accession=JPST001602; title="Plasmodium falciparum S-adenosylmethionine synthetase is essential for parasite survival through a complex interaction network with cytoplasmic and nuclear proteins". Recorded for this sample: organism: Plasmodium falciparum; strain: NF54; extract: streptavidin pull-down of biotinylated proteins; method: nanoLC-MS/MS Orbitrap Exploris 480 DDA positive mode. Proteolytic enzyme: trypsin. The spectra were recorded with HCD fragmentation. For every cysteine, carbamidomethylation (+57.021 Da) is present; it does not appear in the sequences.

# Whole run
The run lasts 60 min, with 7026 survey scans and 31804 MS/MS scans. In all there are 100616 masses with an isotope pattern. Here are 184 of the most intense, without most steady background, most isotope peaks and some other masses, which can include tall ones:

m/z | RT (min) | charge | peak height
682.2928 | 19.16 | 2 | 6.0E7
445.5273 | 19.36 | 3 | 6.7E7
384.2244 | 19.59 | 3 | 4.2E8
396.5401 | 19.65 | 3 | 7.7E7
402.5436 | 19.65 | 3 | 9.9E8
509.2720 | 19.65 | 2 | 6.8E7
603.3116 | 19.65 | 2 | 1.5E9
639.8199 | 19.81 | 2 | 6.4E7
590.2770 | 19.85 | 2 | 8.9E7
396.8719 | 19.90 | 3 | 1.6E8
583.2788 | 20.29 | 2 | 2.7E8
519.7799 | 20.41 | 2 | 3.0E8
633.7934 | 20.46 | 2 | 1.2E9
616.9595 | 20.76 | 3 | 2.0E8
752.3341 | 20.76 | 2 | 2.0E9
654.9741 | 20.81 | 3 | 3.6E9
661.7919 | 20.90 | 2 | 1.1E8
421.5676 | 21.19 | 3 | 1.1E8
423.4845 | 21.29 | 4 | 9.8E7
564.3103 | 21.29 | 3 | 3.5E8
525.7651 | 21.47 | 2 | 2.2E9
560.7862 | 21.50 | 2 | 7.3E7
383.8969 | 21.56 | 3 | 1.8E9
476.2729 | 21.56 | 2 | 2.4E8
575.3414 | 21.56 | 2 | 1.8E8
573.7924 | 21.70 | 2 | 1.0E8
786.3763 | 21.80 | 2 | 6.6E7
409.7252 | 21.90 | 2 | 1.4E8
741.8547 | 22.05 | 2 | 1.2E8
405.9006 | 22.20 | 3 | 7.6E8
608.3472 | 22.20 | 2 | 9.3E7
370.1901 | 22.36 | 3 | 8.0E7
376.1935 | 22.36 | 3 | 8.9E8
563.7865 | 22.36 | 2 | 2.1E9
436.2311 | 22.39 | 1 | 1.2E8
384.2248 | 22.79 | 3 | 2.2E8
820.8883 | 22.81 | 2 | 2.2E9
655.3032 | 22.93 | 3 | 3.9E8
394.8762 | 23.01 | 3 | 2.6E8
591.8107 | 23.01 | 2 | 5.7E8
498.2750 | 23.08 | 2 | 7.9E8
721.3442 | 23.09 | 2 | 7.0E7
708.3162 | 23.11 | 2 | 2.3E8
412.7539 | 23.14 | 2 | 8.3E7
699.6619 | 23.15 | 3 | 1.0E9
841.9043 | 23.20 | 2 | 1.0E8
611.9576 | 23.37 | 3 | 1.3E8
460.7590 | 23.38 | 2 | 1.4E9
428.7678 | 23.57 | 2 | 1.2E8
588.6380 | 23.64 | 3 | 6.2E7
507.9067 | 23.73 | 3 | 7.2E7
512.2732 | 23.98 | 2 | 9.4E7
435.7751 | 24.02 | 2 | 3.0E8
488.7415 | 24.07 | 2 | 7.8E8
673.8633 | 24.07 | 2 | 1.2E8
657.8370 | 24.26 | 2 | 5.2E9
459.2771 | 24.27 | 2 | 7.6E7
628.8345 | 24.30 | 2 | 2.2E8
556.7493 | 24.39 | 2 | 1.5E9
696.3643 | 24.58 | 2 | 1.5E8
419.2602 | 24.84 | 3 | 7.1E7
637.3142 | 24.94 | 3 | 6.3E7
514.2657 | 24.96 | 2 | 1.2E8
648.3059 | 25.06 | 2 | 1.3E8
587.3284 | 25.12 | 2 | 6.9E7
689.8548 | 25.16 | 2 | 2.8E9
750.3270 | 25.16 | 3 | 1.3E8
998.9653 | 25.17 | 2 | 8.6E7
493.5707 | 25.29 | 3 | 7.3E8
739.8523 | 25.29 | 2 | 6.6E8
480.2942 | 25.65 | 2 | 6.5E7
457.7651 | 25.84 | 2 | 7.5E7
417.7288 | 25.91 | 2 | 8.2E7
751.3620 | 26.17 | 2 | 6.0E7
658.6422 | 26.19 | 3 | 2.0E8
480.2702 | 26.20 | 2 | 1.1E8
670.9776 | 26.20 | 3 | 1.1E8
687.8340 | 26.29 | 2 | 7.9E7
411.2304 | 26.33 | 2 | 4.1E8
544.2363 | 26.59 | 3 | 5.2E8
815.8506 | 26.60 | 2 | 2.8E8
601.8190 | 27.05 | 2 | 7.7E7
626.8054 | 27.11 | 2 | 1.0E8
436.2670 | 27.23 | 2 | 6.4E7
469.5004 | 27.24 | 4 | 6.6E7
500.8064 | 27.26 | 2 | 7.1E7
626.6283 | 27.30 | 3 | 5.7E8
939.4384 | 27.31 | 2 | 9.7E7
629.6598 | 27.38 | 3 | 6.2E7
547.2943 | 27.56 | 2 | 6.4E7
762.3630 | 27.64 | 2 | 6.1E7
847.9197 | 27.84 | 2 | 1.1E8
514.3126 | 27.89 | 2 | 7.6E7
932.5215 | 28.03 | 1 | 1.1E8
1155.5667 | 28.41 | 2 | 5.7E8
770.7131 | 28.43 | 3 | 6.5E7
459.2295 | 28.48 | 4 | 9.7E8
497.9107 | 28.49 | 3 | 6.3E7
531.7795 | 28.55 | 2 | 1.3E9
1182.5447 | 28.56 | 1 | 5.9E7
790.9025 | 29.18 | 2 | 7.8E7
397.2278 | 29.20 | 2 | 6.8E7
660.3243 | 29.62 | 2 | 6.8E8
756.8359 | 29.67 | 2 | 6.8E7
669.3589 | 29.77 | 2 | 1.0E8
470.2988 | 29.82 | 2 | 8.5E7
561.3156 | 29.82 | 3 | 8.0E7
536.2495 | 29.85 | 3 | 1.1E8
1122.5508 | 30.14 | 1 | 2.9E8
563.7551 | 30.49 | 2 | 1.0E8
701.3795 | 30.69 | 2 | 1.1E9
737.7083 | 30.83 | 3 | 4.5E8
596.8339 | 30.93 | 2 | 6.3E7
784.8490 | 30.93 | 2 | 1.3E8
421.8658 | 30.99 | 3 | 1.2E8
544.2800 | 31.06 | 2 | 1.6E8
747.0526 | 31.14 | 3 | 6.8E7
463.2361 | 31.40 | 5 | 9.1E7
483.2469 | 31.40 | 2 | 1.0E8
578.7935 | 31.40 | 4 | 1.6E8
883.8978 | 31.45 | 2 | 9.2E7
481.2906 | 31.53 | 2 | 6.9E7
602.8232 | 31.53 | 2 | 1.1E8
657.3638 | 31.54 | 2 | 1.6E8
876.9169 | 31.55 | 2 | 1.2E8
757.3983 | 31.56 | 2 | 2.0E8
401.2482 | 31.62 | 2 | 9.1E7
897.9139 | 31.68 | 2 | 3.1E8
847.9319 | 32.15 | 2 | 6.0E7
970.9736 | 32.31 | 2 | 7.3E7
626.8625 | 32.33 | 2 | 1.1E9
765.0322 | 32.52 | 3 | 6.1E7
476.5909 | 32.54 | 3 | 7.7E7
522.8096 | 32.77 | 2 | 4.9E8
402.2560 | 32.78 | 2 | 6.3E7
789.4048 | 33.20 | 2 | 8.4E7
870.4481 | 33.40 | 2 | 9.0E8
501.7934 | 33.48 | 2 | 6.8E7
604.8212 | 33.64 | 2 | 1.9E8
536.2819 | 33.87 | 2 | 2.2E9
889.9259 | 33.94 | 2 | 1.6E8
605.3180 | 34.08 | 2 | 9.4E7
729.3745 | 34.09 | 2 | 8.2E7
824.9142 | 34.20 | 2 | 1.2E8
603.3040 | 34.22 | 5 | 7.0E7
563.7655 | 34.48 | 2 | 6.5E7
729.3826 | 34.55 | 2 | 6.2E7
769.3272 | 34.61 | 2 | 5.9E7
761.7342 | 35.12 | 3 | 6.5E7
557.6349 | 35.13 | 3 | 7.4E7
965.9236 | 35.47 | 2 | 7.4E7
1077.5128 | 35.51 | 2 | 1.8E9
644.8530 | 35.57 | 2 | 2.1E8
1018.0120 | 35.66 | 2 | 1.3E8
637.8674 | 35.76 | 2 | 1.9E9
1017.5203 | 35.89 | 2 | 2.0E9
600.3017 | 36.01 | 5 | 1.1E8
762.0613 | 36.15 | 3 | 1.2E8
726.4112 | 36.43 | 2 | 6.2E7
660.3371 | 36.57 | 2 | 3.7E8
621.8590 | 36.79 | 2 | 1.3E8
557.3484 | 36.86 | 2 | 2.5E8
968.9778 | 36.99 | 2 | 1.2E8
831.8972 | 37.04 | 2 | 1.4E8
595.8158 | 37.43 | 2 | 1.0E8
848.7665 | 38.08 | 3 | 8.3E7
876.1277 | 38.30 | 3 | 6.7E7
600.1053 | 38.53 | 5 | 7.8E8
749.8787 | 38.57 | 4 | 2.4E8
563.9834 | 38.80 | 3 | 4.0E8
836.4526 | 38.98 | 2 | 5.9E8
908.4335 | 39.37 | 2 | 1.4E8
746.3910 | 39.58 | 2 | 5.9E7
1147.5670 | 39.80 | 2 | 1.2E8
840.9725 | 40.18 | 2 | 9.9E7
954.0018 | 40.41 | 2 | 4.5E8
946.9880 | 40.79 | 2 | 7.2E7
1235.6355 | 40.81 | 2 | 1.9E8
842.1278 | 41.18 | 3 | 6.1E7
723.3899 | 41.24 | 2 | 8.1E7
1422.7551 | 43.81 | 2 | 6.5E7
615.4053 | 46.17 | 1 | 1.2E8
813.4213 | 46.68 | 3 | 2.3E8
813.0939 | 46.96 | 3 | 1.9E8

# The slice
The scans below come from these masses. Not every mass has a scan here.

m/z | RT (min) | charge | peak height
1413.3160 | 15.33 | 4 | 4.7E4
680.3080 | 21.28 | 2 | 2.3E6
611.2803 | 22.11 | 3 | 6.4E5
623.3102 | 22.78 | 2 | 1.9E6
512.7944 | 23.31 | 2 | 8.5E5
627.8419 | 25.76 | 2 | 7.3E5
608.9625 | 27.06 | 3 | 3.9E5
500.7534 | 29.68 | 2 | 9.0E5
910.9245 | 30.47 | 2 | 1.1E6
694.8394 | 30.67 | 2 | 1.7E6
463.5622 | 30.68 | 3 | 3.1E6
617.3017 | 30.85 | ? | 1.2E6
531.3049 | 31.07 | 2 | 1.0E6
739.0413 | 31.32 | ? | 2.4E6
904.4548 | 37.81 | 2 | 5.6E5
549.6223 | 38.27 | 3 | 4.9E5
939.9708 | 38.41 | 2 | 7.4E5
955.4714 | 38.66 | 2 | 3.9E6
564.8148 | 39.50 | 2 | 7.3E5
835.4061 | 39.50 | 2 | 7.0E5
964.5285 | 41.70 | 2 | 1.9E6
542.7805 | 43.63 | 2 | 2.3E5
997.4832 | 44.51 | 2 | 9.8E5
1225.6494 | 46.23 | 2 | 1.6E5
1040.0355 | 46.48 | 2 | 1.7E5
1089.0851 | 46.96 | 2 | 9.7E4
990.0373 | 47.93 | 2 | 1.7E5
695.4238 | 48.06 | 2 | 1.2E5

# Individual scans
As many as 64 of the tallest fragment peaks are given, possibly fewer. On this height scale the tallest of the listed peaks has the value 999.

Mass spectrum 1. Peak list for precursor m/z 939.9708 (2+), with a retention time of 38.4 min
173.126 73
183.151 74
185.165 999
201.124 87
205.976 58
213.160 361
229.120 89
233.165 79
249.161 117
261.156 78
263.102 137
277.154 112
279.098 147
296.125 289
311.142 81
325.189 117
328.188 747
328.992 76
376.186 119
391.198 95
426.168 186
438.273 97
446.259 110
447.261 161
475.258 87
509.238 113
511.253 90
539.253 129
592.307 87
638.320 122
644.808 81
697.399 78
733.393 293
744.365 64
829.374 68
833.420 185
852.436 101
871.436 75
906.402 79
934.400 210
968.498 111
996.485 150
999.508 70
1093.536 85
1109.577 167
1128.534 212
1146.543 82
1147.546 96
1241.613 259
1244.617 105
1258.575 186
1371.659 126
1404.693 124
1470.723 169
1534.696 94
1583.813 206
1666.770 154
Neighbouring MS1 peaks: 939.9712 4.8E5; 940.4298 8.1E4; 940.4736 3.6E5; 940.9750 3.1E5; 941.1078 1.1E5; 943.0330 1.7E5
Proposed peptides:
  VIDFYIEEHPLNLYN | 99%
What each peak is: 185.165 (a(2)), 328.188 (b(3)), 213.160 (b(2)), 733.393 (y(6)), 296.125 (y(2)), 1241.613 (y(10)), 1128.534 (y(9)), 1583.813 (b(13)), 426.168 (internal DFY), 1470.723 (b(12)), 447.261 (a(4)), 1666.770 (y(13)), 279.098 (y(2)-NH3), 263.102 (internal DF), 539.253 (internal IDFY), 1404.693 (y(11)), 638.320 (b(5)), 376.186 (internal IDF), 249.161 (internal YI-CO), 325.189 (internal PLN), 509.238 (internal IEEH), 277.154 (internal YI), 438.273 (internal PLNL), 1147.546 (b(9) M+1), 391.198 (y(3)-H2O), 1534.696 (y(12)-NH3), 229.120 (internal ID), 201.124 (internal ID-CO), 475.258 (b(4)), 1146.543 (b(9)), 311.142 (internal FY), 999.508 (y(8))

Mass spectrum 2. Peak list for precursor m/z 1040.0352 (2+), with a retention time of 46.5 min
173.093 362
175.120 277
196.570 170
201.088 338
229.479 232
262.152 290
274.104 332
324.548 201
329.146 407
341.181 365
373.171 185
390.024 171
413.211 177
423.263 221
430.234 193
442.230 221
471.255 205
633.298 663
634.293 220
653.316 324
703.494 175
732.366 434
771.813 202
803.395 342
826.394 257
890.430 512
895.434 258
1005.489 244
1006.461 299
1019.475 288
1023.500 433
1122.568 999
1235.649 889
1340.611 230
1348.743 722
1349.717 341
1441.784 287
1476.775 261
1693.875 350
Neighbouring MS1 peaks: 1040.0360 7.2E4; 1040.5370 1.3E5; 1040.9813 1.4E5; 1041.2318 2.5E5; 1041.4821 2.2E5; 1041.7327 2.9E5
Proposed peptides:
  ESGIDTQLLVQEIDDYLK | 99%
What each peak is: 1122.568 (y(9)), 1235.649 (y(10)), 1348.743 (y(11)), 1023.500 (y(8)), 274.104 (b(3)), 653.316 (y(5)), 1006.461 (y(8)-NH3), 1476.775 (y(12)), 895.434 (y(7)), 826.394 (b(8)-H2O), 1005.489 (y(8)-H2O), 423.263 (y(3)), 373.171 (internal SGID)

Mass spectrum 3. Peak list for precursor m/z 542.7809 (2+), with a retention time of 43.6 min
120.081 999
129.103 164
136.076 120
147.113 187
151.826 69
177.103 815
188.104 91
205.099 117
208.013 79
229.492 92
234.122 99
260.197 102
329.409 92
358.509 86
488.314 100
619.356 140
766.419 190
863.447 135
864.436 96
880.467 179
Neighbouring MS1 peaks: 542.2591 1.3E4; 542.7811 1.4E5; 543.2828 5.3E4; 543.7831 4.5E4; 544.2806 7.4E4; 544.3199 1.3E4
Proposed peptides:
  GFNFMDLLK | 99%
What each peak is: 120.081 (F immonium), 177.103 (a(2)), 766.419 (y(6)), 147.113 (y(1)), 880.467 (y(7)), 129.103 (y(1)-H2O), 619.356 (y(5)), 863.447 (y(7)-NH3), 205.099 (b(2)), 260.197 (y(2)), 488.314 (y(4))

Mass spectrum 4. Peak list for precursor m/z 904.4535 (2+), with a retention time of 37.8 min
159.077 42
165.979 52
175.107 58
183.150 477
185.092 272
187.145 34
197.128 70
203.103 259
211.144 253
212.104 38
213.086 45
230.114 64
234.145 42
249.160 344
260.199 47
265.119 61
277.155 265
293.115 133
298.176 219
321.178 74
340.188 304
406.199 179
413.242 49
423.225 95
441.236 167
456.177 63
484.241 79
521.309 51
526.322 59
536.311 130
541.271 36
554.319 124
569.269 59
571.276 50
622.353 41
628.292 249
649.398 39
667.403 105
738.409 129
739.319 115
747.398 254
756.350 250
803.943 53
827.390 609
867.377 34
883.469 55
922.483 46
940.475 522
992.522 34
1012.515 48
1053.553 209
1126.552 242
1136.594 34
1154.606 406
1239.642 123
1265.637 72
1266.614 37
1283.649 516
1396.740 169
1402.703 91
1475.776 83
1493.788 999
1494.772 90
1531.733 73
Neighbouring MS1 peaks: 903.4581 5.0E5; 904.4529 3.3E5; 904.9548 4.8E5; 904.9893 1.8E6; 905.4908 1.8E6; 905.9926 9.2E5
Proposed peptides:
  IYEYINENFTNFIK | 99%
What each peak is: 249.160 (a(2)), 277.155 (b(2)), 1126.552 (y(9)), 406.199 (b(3)), 1239.642 (y(10)), 1402.703 (y(11)), 1531.733 (y(12)), 569.269 (b(4)), 883.469 (y(7)), 521.309 (y(4)), 1012.515 (y(8)), 260.199 (y(2)), 622.353 (y(5)), 541.271 (a(4))

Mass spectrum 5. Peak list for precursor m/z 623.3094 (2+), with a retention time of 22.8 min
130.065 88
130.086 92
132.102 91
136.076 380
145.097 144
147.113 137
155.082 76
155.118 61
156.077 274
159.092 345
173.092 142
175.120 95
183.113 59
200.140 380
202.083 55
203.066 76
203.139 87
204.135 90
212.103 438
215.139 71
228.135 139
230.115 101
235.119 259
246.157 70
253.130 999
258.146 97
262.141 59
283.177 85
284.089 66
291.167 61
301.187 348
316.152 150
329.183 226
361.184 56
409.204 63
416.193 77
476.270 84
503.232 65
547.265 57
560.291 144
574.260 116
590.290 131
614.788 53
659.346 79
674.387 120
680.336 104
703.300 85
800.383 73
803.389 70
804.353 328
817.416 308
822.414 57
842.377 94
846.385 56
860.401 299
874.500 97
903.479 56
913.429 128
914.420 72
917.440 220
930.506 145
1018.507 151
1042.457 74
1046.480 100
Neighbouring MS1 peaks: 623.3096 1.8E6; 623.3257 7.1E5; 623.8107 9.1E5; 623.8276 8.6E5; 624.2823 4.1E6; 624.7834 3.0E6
Proposed peptides:
  ATGVITEASYPH | 99%
What each peak is: 253.130 (y(2)), 212.103 (b(3)-H2O), 136.076 (Y immonium), 301.187 (a(4)), 804.353 (y(7)), 156.077 (y(1)), 235.119 (y(2)-H2O), 329.183 (b(4)), 917.440 (y(8)), 145.097 (a(2)), 173.092 (b(2)), 574.260 (y(5)), 230.115 (b(3)), 258.146 (internal TGV), 703.300 (y(6)), 416.193 (y(3)), 155.082 (b(2)-H2O)

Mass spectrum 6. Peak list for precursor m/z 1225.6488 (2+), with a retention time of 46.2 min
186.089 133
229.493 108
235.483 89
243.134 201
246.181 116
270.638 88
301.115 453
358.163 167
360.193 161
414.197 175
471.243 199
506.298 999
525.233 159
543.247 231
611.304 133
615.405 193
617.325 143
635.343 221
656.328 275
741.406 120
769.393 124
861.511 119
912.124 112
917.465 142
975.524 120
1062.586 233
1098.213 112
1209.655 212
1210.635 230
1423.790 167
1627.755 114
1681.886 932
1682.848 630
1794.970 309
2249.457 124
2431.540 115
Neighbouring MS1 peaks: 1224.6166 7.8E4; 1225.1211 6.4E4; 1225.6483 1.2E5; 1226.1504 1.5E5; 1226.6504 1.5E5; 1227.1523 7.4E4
Proposed peptides:
  GQDIELIGNSTLFSNILEPYVK | 99%
What each peak is: 506.298 (y(4)), 1681.886 (y(15)), 301.115 (b(3)), 1794.970 (y(16)), 656.328 (b(6)), 1062.586 (y(9)), 543.247 (b(5)), 635.343 (y(5)), 1209.655 (y(10)), 243.134 (internal IE), 471.243 (internal DIEL), 414.197 (b(4)), 358.163 (internal DIE), 1423.790 (y(12)), 360.193 (internal PYV), 525.233 (b(5)-H2O), 617.325 (y(5)-H2O), 186.089 (b(2)), 861.511 (y(7)), 246.181 (y(2))

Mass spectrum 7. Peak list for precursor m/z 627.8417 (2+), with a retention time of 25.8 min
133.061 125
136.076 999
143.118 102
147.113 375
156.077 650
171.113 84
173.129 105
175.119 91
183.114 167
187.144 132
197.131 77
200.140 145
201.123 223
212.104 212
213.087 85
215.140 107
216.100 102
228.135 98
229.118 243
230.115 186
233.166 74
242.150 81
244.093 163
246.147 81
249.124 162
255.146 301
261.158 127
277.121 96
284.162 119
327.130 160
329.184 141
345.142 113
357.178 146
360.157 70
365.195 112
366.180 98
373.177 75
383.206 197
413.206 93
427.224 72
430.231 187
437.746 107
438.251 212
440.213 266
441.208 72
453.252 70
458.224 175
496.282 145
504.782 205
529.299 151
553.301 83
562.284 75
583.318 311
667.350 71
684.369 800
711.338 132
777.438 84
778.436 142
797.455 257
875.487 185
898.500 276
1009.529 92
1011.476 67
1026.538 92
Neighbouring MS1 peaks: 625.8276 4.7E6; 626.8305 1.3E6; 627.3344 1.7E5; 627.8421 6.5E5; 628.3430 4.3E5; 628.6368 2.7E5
Proposed peptides:
  LDQTITSIQVH | 99%
What each peak is: 684.369 (y(6)), 156.077 (y(1)), 583.318 (y(5)), 255.146 (y(2)), 898.500 (y(8)), 440.213 (b(4)-H2O), 797.455 (y(7)), 229.118 (b(2)), 201.123 (a(2)), 212.104 (internal QT-H2O), 504.782 (y(9)-H2O²⁺), 383.206 (y(3)), 430.231 (a(4)), 230.115 (internal QT), 458.224 (b(4)), 244.093 (internal DQ), 327.130 (internal DQT-H2O), 357.178 (b(3)), 200.140 (internal QV-CO), 496.282 (y(4)), 329.184 (a(3)), 187.144 (internal TI-CO), 345.142 (internal DQT), 365.195 (y(3)-H2O), 215.140 (internal TI), 216.100 (internal DQ-CO), 366.180 (y(3)-NH3), 228.135 (internal QV), 1009.529 (y(9)-NH3), 553.301 (b(5)-H2O), 242.150 (internal IQ), 197.131 (internal TI-H2O), 562.284 (y(10)-H2O²⁺), 667.350 (y(6)-NH3)

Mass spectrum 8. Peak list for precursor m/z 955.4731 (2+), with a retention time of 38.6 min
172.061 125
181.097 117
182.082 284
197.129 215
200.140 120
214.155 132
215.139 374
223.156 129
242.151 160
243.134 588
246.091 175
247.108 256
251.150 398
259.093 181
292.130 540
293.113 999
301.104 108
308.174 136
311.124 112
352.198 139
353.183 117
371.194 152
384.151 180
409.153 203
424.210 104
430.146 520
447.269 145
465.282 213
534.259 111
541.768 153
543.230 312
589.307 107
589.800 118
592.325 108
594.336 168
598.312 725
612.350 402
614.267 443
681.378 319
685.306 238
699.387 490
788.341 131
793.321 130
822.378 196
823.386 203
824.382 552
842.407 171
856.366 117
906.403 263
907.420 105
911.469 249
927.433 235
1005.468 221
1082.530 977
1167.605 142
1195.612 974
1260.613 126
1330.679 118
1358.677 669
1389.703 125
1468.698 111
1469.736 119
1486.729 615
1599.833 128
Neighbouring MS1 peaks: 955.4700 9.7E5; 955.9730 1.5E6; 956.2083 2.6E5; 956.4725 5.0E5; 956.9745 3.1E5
Proposed peptides:
  HLTIFSPDGNLYQIEY | 99%
What each peak is: 293.113 (y(2)-H2O), 1082.530 (b(10)), 1195.612 (b(11)), 598.312 (b(11)²⁺), 1358.677 (b(12)), 1486.729 (b(13)), 243.134 (internal IE), 292.130 (internal YQ), 699.387 (b(6)), 612.350 (b(5)), 251.150 (b(2)), 215.139 (internal LT), 681.378 (b(6)-H2O), 182.082 (y(1)), 911.469 (b(8)), 197.129 (internal LT-H2O), 465.282 (b(4)), 384.151 (internal PDGN), 594.336 (b(5)-H2O), 242.151 (internal QI), 541.768 (b(10)²⁺), 371.194 (internal QIE), 447.269 (b(4)-H2O), 352.198 (b(3)), 214.155 (internal QI-CO), 223.156 (a(2)), 1599.833 (b(14)), 589.800 (b(11)-NH3²⁺), 1330.679 (a(12)), 353.183 (internal QIE-H2O), 311.124 (y(2)), 534.259 (y(4)-H2O), 589.307 (b(11)-H2O²⁺), 424.210 (y(3))

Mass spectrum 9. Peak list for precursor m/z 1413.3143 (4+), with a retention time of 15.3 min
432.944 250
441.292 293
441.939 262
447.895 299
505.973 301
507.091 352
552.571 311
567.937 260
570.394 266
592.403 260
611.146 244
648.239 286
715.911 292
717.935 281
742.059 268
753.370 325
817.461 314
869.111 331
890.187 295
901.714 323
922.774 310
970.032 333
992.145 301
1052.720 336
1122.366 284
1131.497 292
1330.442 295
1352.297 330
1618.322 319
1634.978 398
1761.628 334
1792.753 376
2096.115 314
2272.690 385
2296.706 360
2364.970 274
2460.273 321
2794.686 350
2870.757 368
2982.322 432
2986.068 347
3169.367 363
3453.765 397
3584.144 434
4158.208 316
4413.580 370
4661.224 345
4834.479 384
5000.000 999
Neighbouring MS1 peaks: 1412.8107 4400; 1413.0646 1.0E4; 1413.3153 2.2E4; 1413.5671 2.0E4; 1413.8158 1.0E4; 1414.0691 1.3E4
Proposed peptides: not identified

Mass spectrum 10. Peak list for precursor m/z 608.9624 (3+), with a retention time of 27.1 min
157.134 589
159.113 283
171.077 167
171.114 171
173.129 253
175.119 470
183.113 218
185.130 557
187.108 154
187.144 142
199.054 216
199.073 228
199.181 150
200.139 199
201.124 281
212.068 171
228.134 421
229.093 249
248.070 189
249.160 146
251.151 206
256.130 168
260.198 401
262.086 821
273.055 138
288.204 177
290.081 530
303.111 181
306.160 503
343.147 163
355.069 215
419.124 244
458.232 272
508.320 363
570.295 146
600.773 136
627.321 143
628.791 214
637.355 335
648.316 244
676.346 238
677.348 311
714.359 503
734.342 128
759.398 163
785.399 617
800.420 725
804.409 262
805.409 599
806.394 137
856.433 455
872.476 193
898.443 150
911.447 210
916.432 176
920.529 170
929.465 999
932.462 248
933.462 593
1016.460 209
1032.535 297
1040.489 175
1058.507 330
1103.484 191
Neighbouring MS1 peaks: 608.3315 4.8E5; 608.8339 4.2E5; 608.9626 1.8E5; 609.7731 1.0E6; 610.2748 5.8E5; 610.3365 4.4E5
Proposed peptides:
  NNLNIDQDHIINDMR | 90%
What each peak is: 306.160 (y(2)), 175.119 (y(1)), 229.093 (b(2)), 648.316 (y(5)), 628.791 (y(10)²⁺), 212.068 (b(2)-NH3), 898.443 (y(7))
Probable second peptide in the scan: CEEYETFLK, charge 2, m/z 609.77; its peaks: 260.198 (y(2)), 290.081 (b(2)), 419.124 (b(3)), 637.355 (y(5)), 800.420 (y(6)), 929.465 (y(7)), 1058.507 (y(8))

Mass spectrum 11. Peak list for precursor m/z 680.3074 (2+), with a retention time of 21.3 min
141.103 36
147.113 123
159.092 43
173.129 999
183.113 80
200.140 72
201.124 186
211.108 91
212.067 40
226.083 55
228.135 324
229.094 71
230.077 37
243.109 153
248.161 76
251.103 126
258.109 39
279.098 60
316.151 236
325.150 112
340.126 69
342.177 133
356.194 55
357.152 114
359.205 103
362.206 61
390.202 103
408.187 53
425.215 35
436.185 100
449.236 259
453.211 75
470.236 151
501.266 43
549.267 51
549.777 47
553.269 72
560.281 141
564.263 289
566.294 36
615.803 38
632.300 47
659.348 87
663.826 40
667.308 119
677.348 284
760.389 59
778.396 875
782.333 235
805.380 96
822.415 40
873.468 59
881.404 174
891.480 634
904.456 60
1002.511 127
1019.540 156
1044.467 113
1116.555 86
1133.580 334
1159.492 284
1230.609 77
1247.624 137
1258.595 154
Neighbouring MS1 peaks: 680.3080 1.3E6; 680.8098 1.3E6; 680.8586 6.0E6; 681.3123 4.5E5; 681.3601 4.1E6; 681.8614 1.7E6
Proposed peptides:
  SIDYVDNYNEK | 99%
What each peak is: 173.129 (a(2)), 1159.492 (y(9)), 316.151 (b(3)), 782.333 (y(6)), 201.124 (b(2)), 881.404 (y(7)), 147.113 (y(1)), 667.308 (y(5)), 1044.467 (y(8)), 325.150 (y(5)-H2O²⁺), 390.202 (y(3)), 183.113 (b(2)-H2O), 553.269 (y(4))

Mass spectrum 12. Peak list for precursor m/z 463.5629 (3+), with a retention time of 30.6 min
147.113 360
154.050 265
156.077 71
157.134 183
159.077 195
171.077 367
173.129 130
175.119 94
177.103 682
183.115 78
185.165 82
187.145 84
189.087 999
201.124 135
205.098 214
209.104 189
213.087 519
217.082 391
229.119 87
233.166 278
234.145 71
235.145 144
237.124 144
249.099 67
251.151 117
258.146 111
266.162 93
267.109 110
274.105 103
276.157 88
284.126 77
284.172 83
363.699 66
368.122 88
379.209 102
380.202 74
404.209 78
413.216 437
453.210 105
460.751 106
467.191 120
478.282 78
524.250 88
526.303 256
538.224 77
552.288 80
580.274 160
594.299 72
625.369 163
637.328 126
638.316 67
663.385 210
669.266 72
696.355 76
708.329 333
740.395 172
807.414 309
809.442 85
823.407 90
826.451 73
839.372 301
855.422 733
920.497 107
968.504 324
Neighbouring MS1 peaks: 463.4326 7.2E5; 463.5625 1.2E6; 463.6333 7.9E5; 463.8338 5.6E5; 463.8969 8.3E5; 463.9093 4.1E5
Proposed peptides:
  SEGFIDDVLHEK | 99%
What each peak is: 189.087 (a(2)), 855.422 (y(7)), 413.216 (y(3)), 217.082 (b(2)), 147.113 (y(1)), 968.504 (y(8)), 526.303 (y(4)), 740.395 (y(6)), 625.369 (y(5)), 258.146 (y(2)-H2O), 274.105 (b(3)), 276.157 (y(2))

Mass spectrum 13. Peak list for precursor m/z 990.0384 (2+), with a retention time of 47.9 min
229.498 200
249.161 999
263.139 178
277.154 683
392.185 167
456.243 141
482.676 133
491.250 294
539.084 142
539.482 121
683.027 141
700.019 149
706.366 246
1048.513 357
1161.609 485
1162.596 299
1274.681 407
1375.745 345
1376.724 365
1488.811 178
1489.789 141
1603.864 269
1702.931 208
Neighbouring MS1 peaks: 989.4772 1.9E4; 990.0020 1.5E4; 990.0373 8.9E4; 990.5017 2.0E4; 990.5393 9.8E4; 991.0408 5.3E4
Proposed peptides:
  YIVDLTLLDNIIESETK | 99%
What each peak is: 249.161 (a(2)), 277.154 (b(2)), 1161.609 (y(10)), 1274.681 (y(11)), 1048.513 (y(9)), 1375.745 (y(12)), 491.250 (b(4)), 1603.864 (y(14)), 706.366 (y(6)), 1702.931 (y(15)), 1488.811 (y(13))

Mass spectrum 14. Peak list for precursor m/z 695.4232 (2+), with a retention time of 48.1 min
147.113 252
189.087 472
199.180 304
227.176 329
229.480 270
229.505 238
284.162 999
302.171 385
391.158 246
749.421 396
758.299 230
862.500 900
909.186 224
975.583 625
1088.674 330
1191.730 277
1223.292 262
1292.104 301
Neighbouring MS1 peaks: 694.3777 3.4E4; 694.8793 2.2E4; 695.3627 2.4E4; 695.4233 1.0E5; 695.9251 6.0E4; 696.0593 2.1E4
Proposed peptides:
  TSLLLLFNEIVK | 99%
What each peak is: 284.162 (b(3)-H2O), 862.500 (y(7)), 975.583 (y(8)), 189.087 (b(2)), 749.421 (y(6)), 302.171 (b(3)), 1088.674 (y(9)), 227.176 (internal LL), 199.180 (internal LL-CO), 147.113 (y(1)), 391.158 (internal FNE)

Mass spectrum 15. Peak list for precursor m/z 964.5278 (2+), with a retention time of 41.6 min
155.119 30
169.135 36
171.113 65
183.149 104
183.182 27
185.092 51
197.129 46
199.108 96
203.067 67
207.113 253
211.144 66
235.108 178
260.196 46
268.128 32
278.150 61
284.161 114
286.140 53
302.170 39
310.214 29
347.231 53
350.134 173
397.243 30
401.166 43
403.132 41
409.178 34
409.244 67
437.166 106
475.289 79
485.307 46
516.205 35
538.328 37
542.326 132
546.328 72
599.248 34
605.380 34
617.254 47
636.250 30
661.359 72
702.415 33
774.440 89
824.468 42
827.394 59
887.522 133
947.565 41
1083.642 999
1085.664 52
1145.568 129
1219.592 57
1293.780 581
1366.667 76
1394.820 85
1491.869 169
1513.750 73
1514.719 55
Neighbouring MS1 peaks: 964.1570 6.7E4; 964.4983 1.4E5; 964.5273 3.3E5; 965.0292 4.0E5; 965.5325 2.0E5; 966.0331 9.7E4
Proposed peptides:
  SFDSPTPIPVLLDAQSLK | 99%
What each peak is: 1083.642 (y(10)), 1293.780 (y(12)), 207.113 (a(2)), 235.108 (b(2)), 350.134 (b(3)), 1491.869 (y(14)), 887.522 (y(8)), 542.326 (y(10)²⁺), 437.166 (b(4)), 183.149 (internal PI-CO), 199.108 (internal PT), 774.440 (y(7)), 1394.820 (y(13)), 475.289 (y(4)), 661.359 (y(6)), 546.328 (y(5)), 409.244 (internal PTPI), 203.067 (internal DS), 211.144 (internal PI), 171.113 (internal PT-CO), 827.394 (b(8)-H2O), 286.140 (internal SPT), 347.231 (y(3)), 185.092 (internal SP), 617.254 (b(6)-H2O), 260.196 (y(2)), 197.129 (internal PV), 401.166 (internal DSPT), 538.328 (internal PVLLD), 169.135 (internal PV-CO), 516.205 (b(5)-H2O), 268.128 (internal SPT-H2O), 310.214 (internal IPV)

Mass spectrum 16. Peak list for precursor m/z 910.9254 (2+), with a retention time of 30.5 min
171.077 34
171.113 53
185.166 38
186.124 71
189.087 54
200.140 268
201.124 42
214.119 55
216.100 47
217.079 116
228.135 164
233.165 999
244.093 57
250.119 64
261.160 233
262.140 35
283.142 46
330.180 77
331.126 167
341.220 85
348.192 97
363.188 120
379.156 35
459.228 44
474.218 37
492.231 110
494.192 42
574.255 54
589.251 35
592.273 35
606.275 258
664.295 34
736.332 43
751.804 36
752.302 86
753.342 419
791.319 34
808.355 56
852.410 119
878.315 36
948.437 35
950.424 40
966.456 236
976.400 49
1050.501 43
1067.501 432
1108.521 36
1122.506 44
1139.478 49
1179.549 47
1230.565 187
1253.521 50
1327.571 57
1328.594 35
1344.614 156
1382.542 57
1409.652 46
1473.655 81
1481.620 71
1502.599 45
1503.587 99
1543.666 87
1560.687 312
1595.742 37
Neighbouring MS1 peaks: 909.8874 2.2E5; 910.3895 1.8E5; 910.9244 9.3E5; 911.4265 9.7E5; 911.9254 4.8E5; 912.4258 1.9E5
Proposed peptides:
  FISENYTNVFNETDK | 99%
What each peak is: 233.165 (a(2)), 1067.501 (y(9)), 753.342 (y(6)), 1560.687 (y(13)), 606.275 (y(5)), 966.456 (y(8)), 261.160 (b(2)), 1230.565 (y(10)), 331.126 (internal SEN), 1344.614 (y(11)), 363.188 (y(3)), 852.410 (y(7)), 492.231 (y(4)), 348.192 (b(3)), 1543.666 (y(13)-NH3), 1473.655 (y(12)), 330.180 (b(3)-H2O), 186.124 (internal NV-CO), 1327.571 (y(11)-NH3), 244.093 (internal EN), 214.119 (internal NV), 574.255 (b(5)-NH3), 216.100 (internal TN), 459.228 (b(4)-H2O), 736.332 (b(6)-H2O), 494.192 (internal SENY), 201.124 (internal IS), 474.218 (y(4)-H2O), 948.437 (y(8)-H2O), 262.140 (y(2)), 589.251 (y(5)-NH3), 664.295 (y(11)-NH3²⁺)

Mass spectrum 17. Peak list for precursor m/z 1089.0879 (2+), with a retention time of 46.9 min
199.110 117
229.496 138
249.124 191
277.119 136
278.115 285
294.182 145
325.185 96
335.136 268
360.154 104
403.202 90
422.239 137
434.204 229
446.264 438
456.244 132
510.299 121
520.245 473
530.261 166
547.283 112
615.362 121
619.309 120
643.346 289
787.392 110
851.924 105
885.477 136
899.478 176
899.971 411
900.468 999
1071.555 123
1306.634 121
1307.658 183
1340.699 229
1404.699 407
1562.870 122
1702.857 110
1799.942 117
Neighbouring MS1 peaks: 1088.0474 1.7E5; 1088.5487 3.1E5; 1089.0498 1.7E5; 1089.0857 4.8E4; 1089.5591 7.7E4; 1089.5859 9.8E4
Proposed peptides:
  NYGVILLPEGLIEFVPEM[+15.9949]K | 90%
What each peak is: 520.245 (y(4)), 1404.699 (y(12)), 643.346 (b(6)-NH3), 278.115 (b(2)), 335.136 (b(3)), 434.204 (b(4)), 1307.658 (y(11)), 530.261 (b(5)-NH3), 277.119 (y(2)-NH3), 456.244 (y(4)-CH4SO), 619.309 (y(5)), 547.283 (b(5))

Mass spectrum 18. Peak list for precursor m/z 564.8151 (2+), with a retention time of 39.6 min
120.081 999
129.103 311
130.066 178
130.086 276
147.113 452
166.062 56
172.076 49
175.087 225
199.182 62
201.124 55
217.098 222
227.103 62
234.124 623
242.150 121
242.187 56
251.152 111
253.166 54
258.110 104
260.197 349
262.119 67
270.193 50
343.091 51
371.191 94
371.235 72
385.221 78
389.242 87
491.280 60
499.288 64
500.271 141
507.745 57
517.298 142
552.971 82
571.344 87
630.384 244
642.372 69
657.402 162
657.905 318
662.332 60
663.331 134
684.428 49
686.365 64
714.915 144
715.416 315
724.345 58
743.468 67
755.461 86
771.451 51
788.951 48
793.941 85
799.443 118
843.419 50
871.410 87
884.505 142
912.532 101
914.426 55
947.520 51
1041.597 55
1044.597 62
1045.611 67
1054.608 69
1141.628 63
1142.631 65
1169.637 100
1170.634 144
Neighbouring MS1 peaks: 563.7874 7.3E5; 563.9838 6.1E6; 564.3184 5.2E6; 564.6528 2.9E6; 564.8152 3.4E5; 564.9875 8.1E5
Proposed peptides:
  FPELALWPR | 99%
What each peak is: 120.081 (F immonium), 884.505 (y(7)), 571.344 (y(4)), 755.461 (y(6)), 642.372 (y(5)), 491.280 (y(8)²⁺)
Probable second peptide in the scan: NFDLRPGFIIQELK, charge 3, m/z 563.98; its peaks: 147.113 (y(1)), 260.197 (y(2)), 262.119 (b(2)), 389.242 (y(3)), 517.298 (y(4)), 630.384 (y(5)), 743.468 (y(6))

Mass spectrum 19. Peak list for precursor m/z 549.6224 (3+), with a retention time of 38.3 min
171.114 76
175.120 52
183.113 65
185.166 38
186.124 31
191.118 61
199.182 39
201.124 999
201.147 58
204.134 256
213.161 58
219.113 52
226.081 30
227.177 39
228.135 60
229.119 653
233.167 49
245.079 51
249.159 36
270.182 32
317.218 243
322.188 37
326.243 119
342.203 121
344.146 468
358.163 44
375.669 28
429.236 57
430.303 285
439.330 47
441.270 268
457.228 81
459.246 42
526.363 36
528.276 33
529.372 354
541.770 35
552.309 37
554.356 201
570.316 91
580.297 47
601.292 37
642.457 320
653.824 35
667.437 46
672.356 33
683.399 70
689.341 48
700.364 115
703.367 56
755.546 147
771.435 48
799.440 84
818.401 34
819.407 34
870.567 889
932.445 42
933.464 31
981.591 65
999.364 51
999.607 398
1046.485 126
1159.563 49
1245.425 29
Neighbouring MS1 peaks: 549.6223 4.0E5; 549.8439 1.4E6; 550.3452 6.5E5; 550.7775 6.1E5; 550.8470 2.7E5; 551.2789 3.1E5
Proposed peptides:
  IGVAFLNNDMLHFR | 90%
What each peak is: 1046.485 (y(8)), 171.114 (b(2)), 703.367 (y(5)), 175.120 (y(1)), 1159.563 (y(9)), 689.341 (y(11)²⁺), 459.246 (y(3)), 932.445 (y(7)), 322.188 (y(2)), 653.824 (y(10)²⁺), 819.407 (y(6) M+1), 818.401 (y(6)), 270.182 (b(3))
Probable second peptide in the scan: VEDLIVLLGK, charge 2, m/z 549.84; its peaks: 204.134 (y(2)), 229.119 (b(2)), 317.218 (y(3)), 344.146 (b(3)), 430.303 (y(4)), 457.228 (b(4)), 529.372 (y(5)), 570.316 (b(5)), 642.457 (y(6)), 755.546 (y(7)), 870.567 (y(8)), 999.607 (y(9))

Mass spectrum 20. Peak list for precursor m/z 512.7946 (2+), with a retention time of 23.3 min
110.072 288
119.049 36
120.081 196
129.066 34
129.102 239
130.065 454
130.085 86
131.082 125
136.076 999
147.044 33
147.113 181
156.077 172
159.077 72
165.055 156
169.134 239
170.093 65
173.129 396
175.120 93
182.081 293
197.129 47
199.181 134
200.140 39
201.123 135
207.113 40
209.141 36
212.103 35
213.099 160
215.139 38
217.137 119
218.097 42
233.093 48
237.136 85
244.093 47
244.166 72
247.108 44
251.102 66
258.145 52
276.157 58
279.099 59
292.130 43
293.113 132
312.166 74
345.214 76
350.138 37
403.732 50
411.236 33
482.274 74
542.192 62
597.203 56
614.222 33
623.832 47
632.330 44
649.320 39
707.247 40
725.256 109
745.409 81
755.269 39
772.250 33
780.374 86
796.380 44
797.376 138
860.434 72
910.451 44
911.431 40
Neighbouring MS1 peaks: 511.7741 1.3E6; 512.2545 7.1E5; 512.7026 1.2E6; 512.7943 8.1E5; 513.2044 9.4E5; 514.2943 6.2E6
Proposed peptides:
  TVQTIAVVGH | 80%
  anything else | 20%
What each peak is: 173.129 (a(2)), 110.072 (H immonium), 156.077 (y(1)), 213.099 (y(2)), 201.123 (b(2)), 312.166 (y(3)), 482.274 (y(5)), 403.732 (y(8)-H2O²⁺), 411.236 (y(4))

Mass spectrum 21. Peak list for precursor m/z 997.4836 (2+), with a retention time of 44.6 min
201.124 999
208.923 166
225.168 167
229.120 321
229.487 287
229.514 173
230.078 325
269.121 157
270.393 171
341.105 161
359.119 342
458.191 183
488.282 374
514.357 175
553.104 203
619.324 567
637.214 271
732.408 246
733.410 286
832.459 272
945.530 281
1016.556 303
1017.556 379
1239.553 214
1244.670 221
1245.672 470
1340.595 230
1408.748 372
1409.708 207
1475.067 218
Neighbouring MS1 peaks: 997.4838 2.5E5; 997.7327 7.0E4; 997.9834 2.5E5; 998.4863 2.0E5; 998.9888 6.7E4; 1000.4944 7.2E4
Proposed peptides:
  DINDEYDLANVIMNNLK | 99%
What each peak is: 201.124 (a(2)), 619.324 (y(5)), 1017.556 (y(9) M+1), 488.282 (y(4)), 359.119 (internal NDE), 229.120 (b(2)), 1016.556 (y(9)), 945.530 (y(8)), 732.408 (y(6)), 1244.670 (y(11)), 458.191 (b(4))

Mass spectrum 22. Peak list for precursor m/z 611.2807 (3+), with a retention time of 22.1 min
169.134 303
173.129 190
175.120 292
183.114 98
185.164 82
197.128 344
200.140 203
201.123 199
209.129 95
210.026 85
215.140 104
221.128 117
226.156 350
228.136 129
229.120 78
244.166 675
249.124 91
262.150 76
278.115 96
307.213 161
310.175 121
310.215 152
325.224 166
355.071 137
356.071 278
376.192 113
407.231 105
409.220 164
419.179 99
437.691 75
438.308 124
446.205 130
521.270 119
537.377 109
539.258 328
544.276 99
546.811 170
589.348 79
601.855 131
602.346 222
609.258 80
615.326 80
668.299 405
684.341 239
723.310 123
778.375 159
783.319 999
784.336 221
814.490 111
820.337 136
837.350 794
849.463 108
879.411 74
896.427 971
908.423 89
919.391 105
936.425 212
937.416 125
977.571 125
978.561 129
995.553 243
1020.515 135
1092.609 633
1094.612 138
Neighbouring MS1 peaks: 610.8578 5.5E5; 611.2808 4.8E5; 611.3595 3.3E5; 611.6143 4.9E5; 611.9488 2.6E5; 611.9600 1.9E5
Proposed peptides:
  NLEHDNNVLDEYNSR | 99%
What each peak is: 783.319 (y(6)), 896.427 (y(7)), 837.350 (b(7)), 668.299 (y(5)), 539.258 (y(4)), 175.120 (y(1)), 936.425 (b(8)), 200.140 (a(2)), 820.337 (b(7)-NH3), 228.136 (b(2)), 723.310 (b(6)), 376.192 (y(3)), 919.391 (b(8)-NH3), 419.179 (b(7)²⁺), 908.423 (a(8)), 609.258 (b(5)), 262.150 (y(2))

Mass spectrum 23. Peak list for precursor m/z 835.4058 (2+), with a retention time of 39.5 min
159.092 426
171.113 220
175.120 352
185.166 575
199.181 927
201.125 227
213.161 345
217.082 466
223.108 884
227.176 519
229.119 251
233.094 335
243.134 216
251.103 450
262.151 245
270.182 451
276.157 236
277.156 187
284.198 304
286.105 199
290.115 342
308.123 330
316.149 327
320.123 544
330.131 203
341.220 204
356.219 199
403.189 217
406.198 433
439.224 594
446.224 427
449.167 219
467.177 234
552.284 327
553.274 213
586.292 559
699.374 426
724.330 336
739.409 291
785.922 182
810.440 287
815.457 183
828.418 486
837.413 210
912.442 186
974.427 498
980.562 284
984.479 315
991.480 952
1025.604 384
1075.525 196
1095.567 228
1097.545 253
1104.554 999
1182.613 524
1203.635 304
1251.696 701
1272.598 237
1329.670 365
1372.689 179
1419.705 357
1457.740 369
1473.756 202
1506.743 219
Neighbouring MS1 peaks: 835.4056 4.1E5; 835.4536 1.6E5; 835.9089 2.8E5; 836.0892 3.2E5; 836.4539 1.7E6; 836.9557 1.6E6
Proposed peptides:
  YSSEVLYELFYEK | 99%
What each peak is: 1104.554 (y(8)), 991.480 (y(7)), 223.108 (a(2)), 439.224 (y(3)), 586.292 (y(4)), 320.123 (b(3)-H2O), 828.418 (y(6)), 251.103 (b(2)), 406.198 (y(6)-NH3²⁺), 699.374 (y(5)), 1419.705 (y(11)), 233.094 (b(2)-H2O), 1203.635 (y(9)), 276.157 (y(2)), 467.177 (b(4)), 449.167 (b(4)-H2O), 1506.743 (y(12))

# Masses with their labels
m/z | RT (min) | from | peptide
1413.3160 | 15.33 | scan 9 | unknown
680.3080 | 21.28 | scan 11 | SIDYVDNYNEK
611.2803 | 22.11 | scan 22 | NLEHDNNVLDEYNSR
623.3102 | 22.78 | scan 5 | ATGVITEASYPH
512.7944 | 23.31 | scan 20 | TVQTIAVVGH (uncertain)
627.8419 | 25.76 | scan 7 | LDQTITSIQVH
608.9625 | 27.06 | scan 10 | NNLNIDQDHIINDMR
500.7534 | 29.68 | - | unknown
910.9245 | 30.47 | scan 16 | FISENYTNVFNETDK
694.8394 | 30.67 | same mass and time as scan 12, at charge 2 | SEGFIDDVLHEK
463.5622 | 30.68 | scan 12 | SEGFIDDVLHEK
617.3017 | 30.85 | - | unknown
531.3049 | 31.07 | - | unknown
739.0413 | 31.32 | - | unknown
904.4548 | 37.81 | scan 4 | IYEYINENFTNFIK
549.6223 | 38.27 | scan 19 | IGVAFLNNDMLHFR
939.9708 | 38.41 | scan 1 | VIDFYIEEHPLNLYN
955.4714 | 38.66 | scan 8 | HLTIFSPDGNLYQIEY
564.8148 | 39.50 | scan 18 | FPELALWPR
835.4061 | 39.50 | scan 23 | YSSEVLYELFYEK
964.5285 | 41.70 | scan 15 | SFDSPTPIPVLLDAQSLK
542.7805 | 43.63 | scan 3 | GFNFMDLLK
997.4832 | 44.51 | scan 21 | DINDEYDLANVIMNNLK
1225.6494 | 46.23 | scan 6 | GQDIELIGNSTLFSNILEPYVK
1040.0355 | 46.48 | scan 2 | ESGIDTQLLVQEIDDYLK
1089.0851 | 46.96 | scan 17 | NYGVILLPEGLIEFVPEM[+15.9949]K
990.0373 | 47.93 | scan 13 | YIVDLTLLDNIIESETK
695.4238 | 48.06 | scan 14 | TSLLLLFNEIVK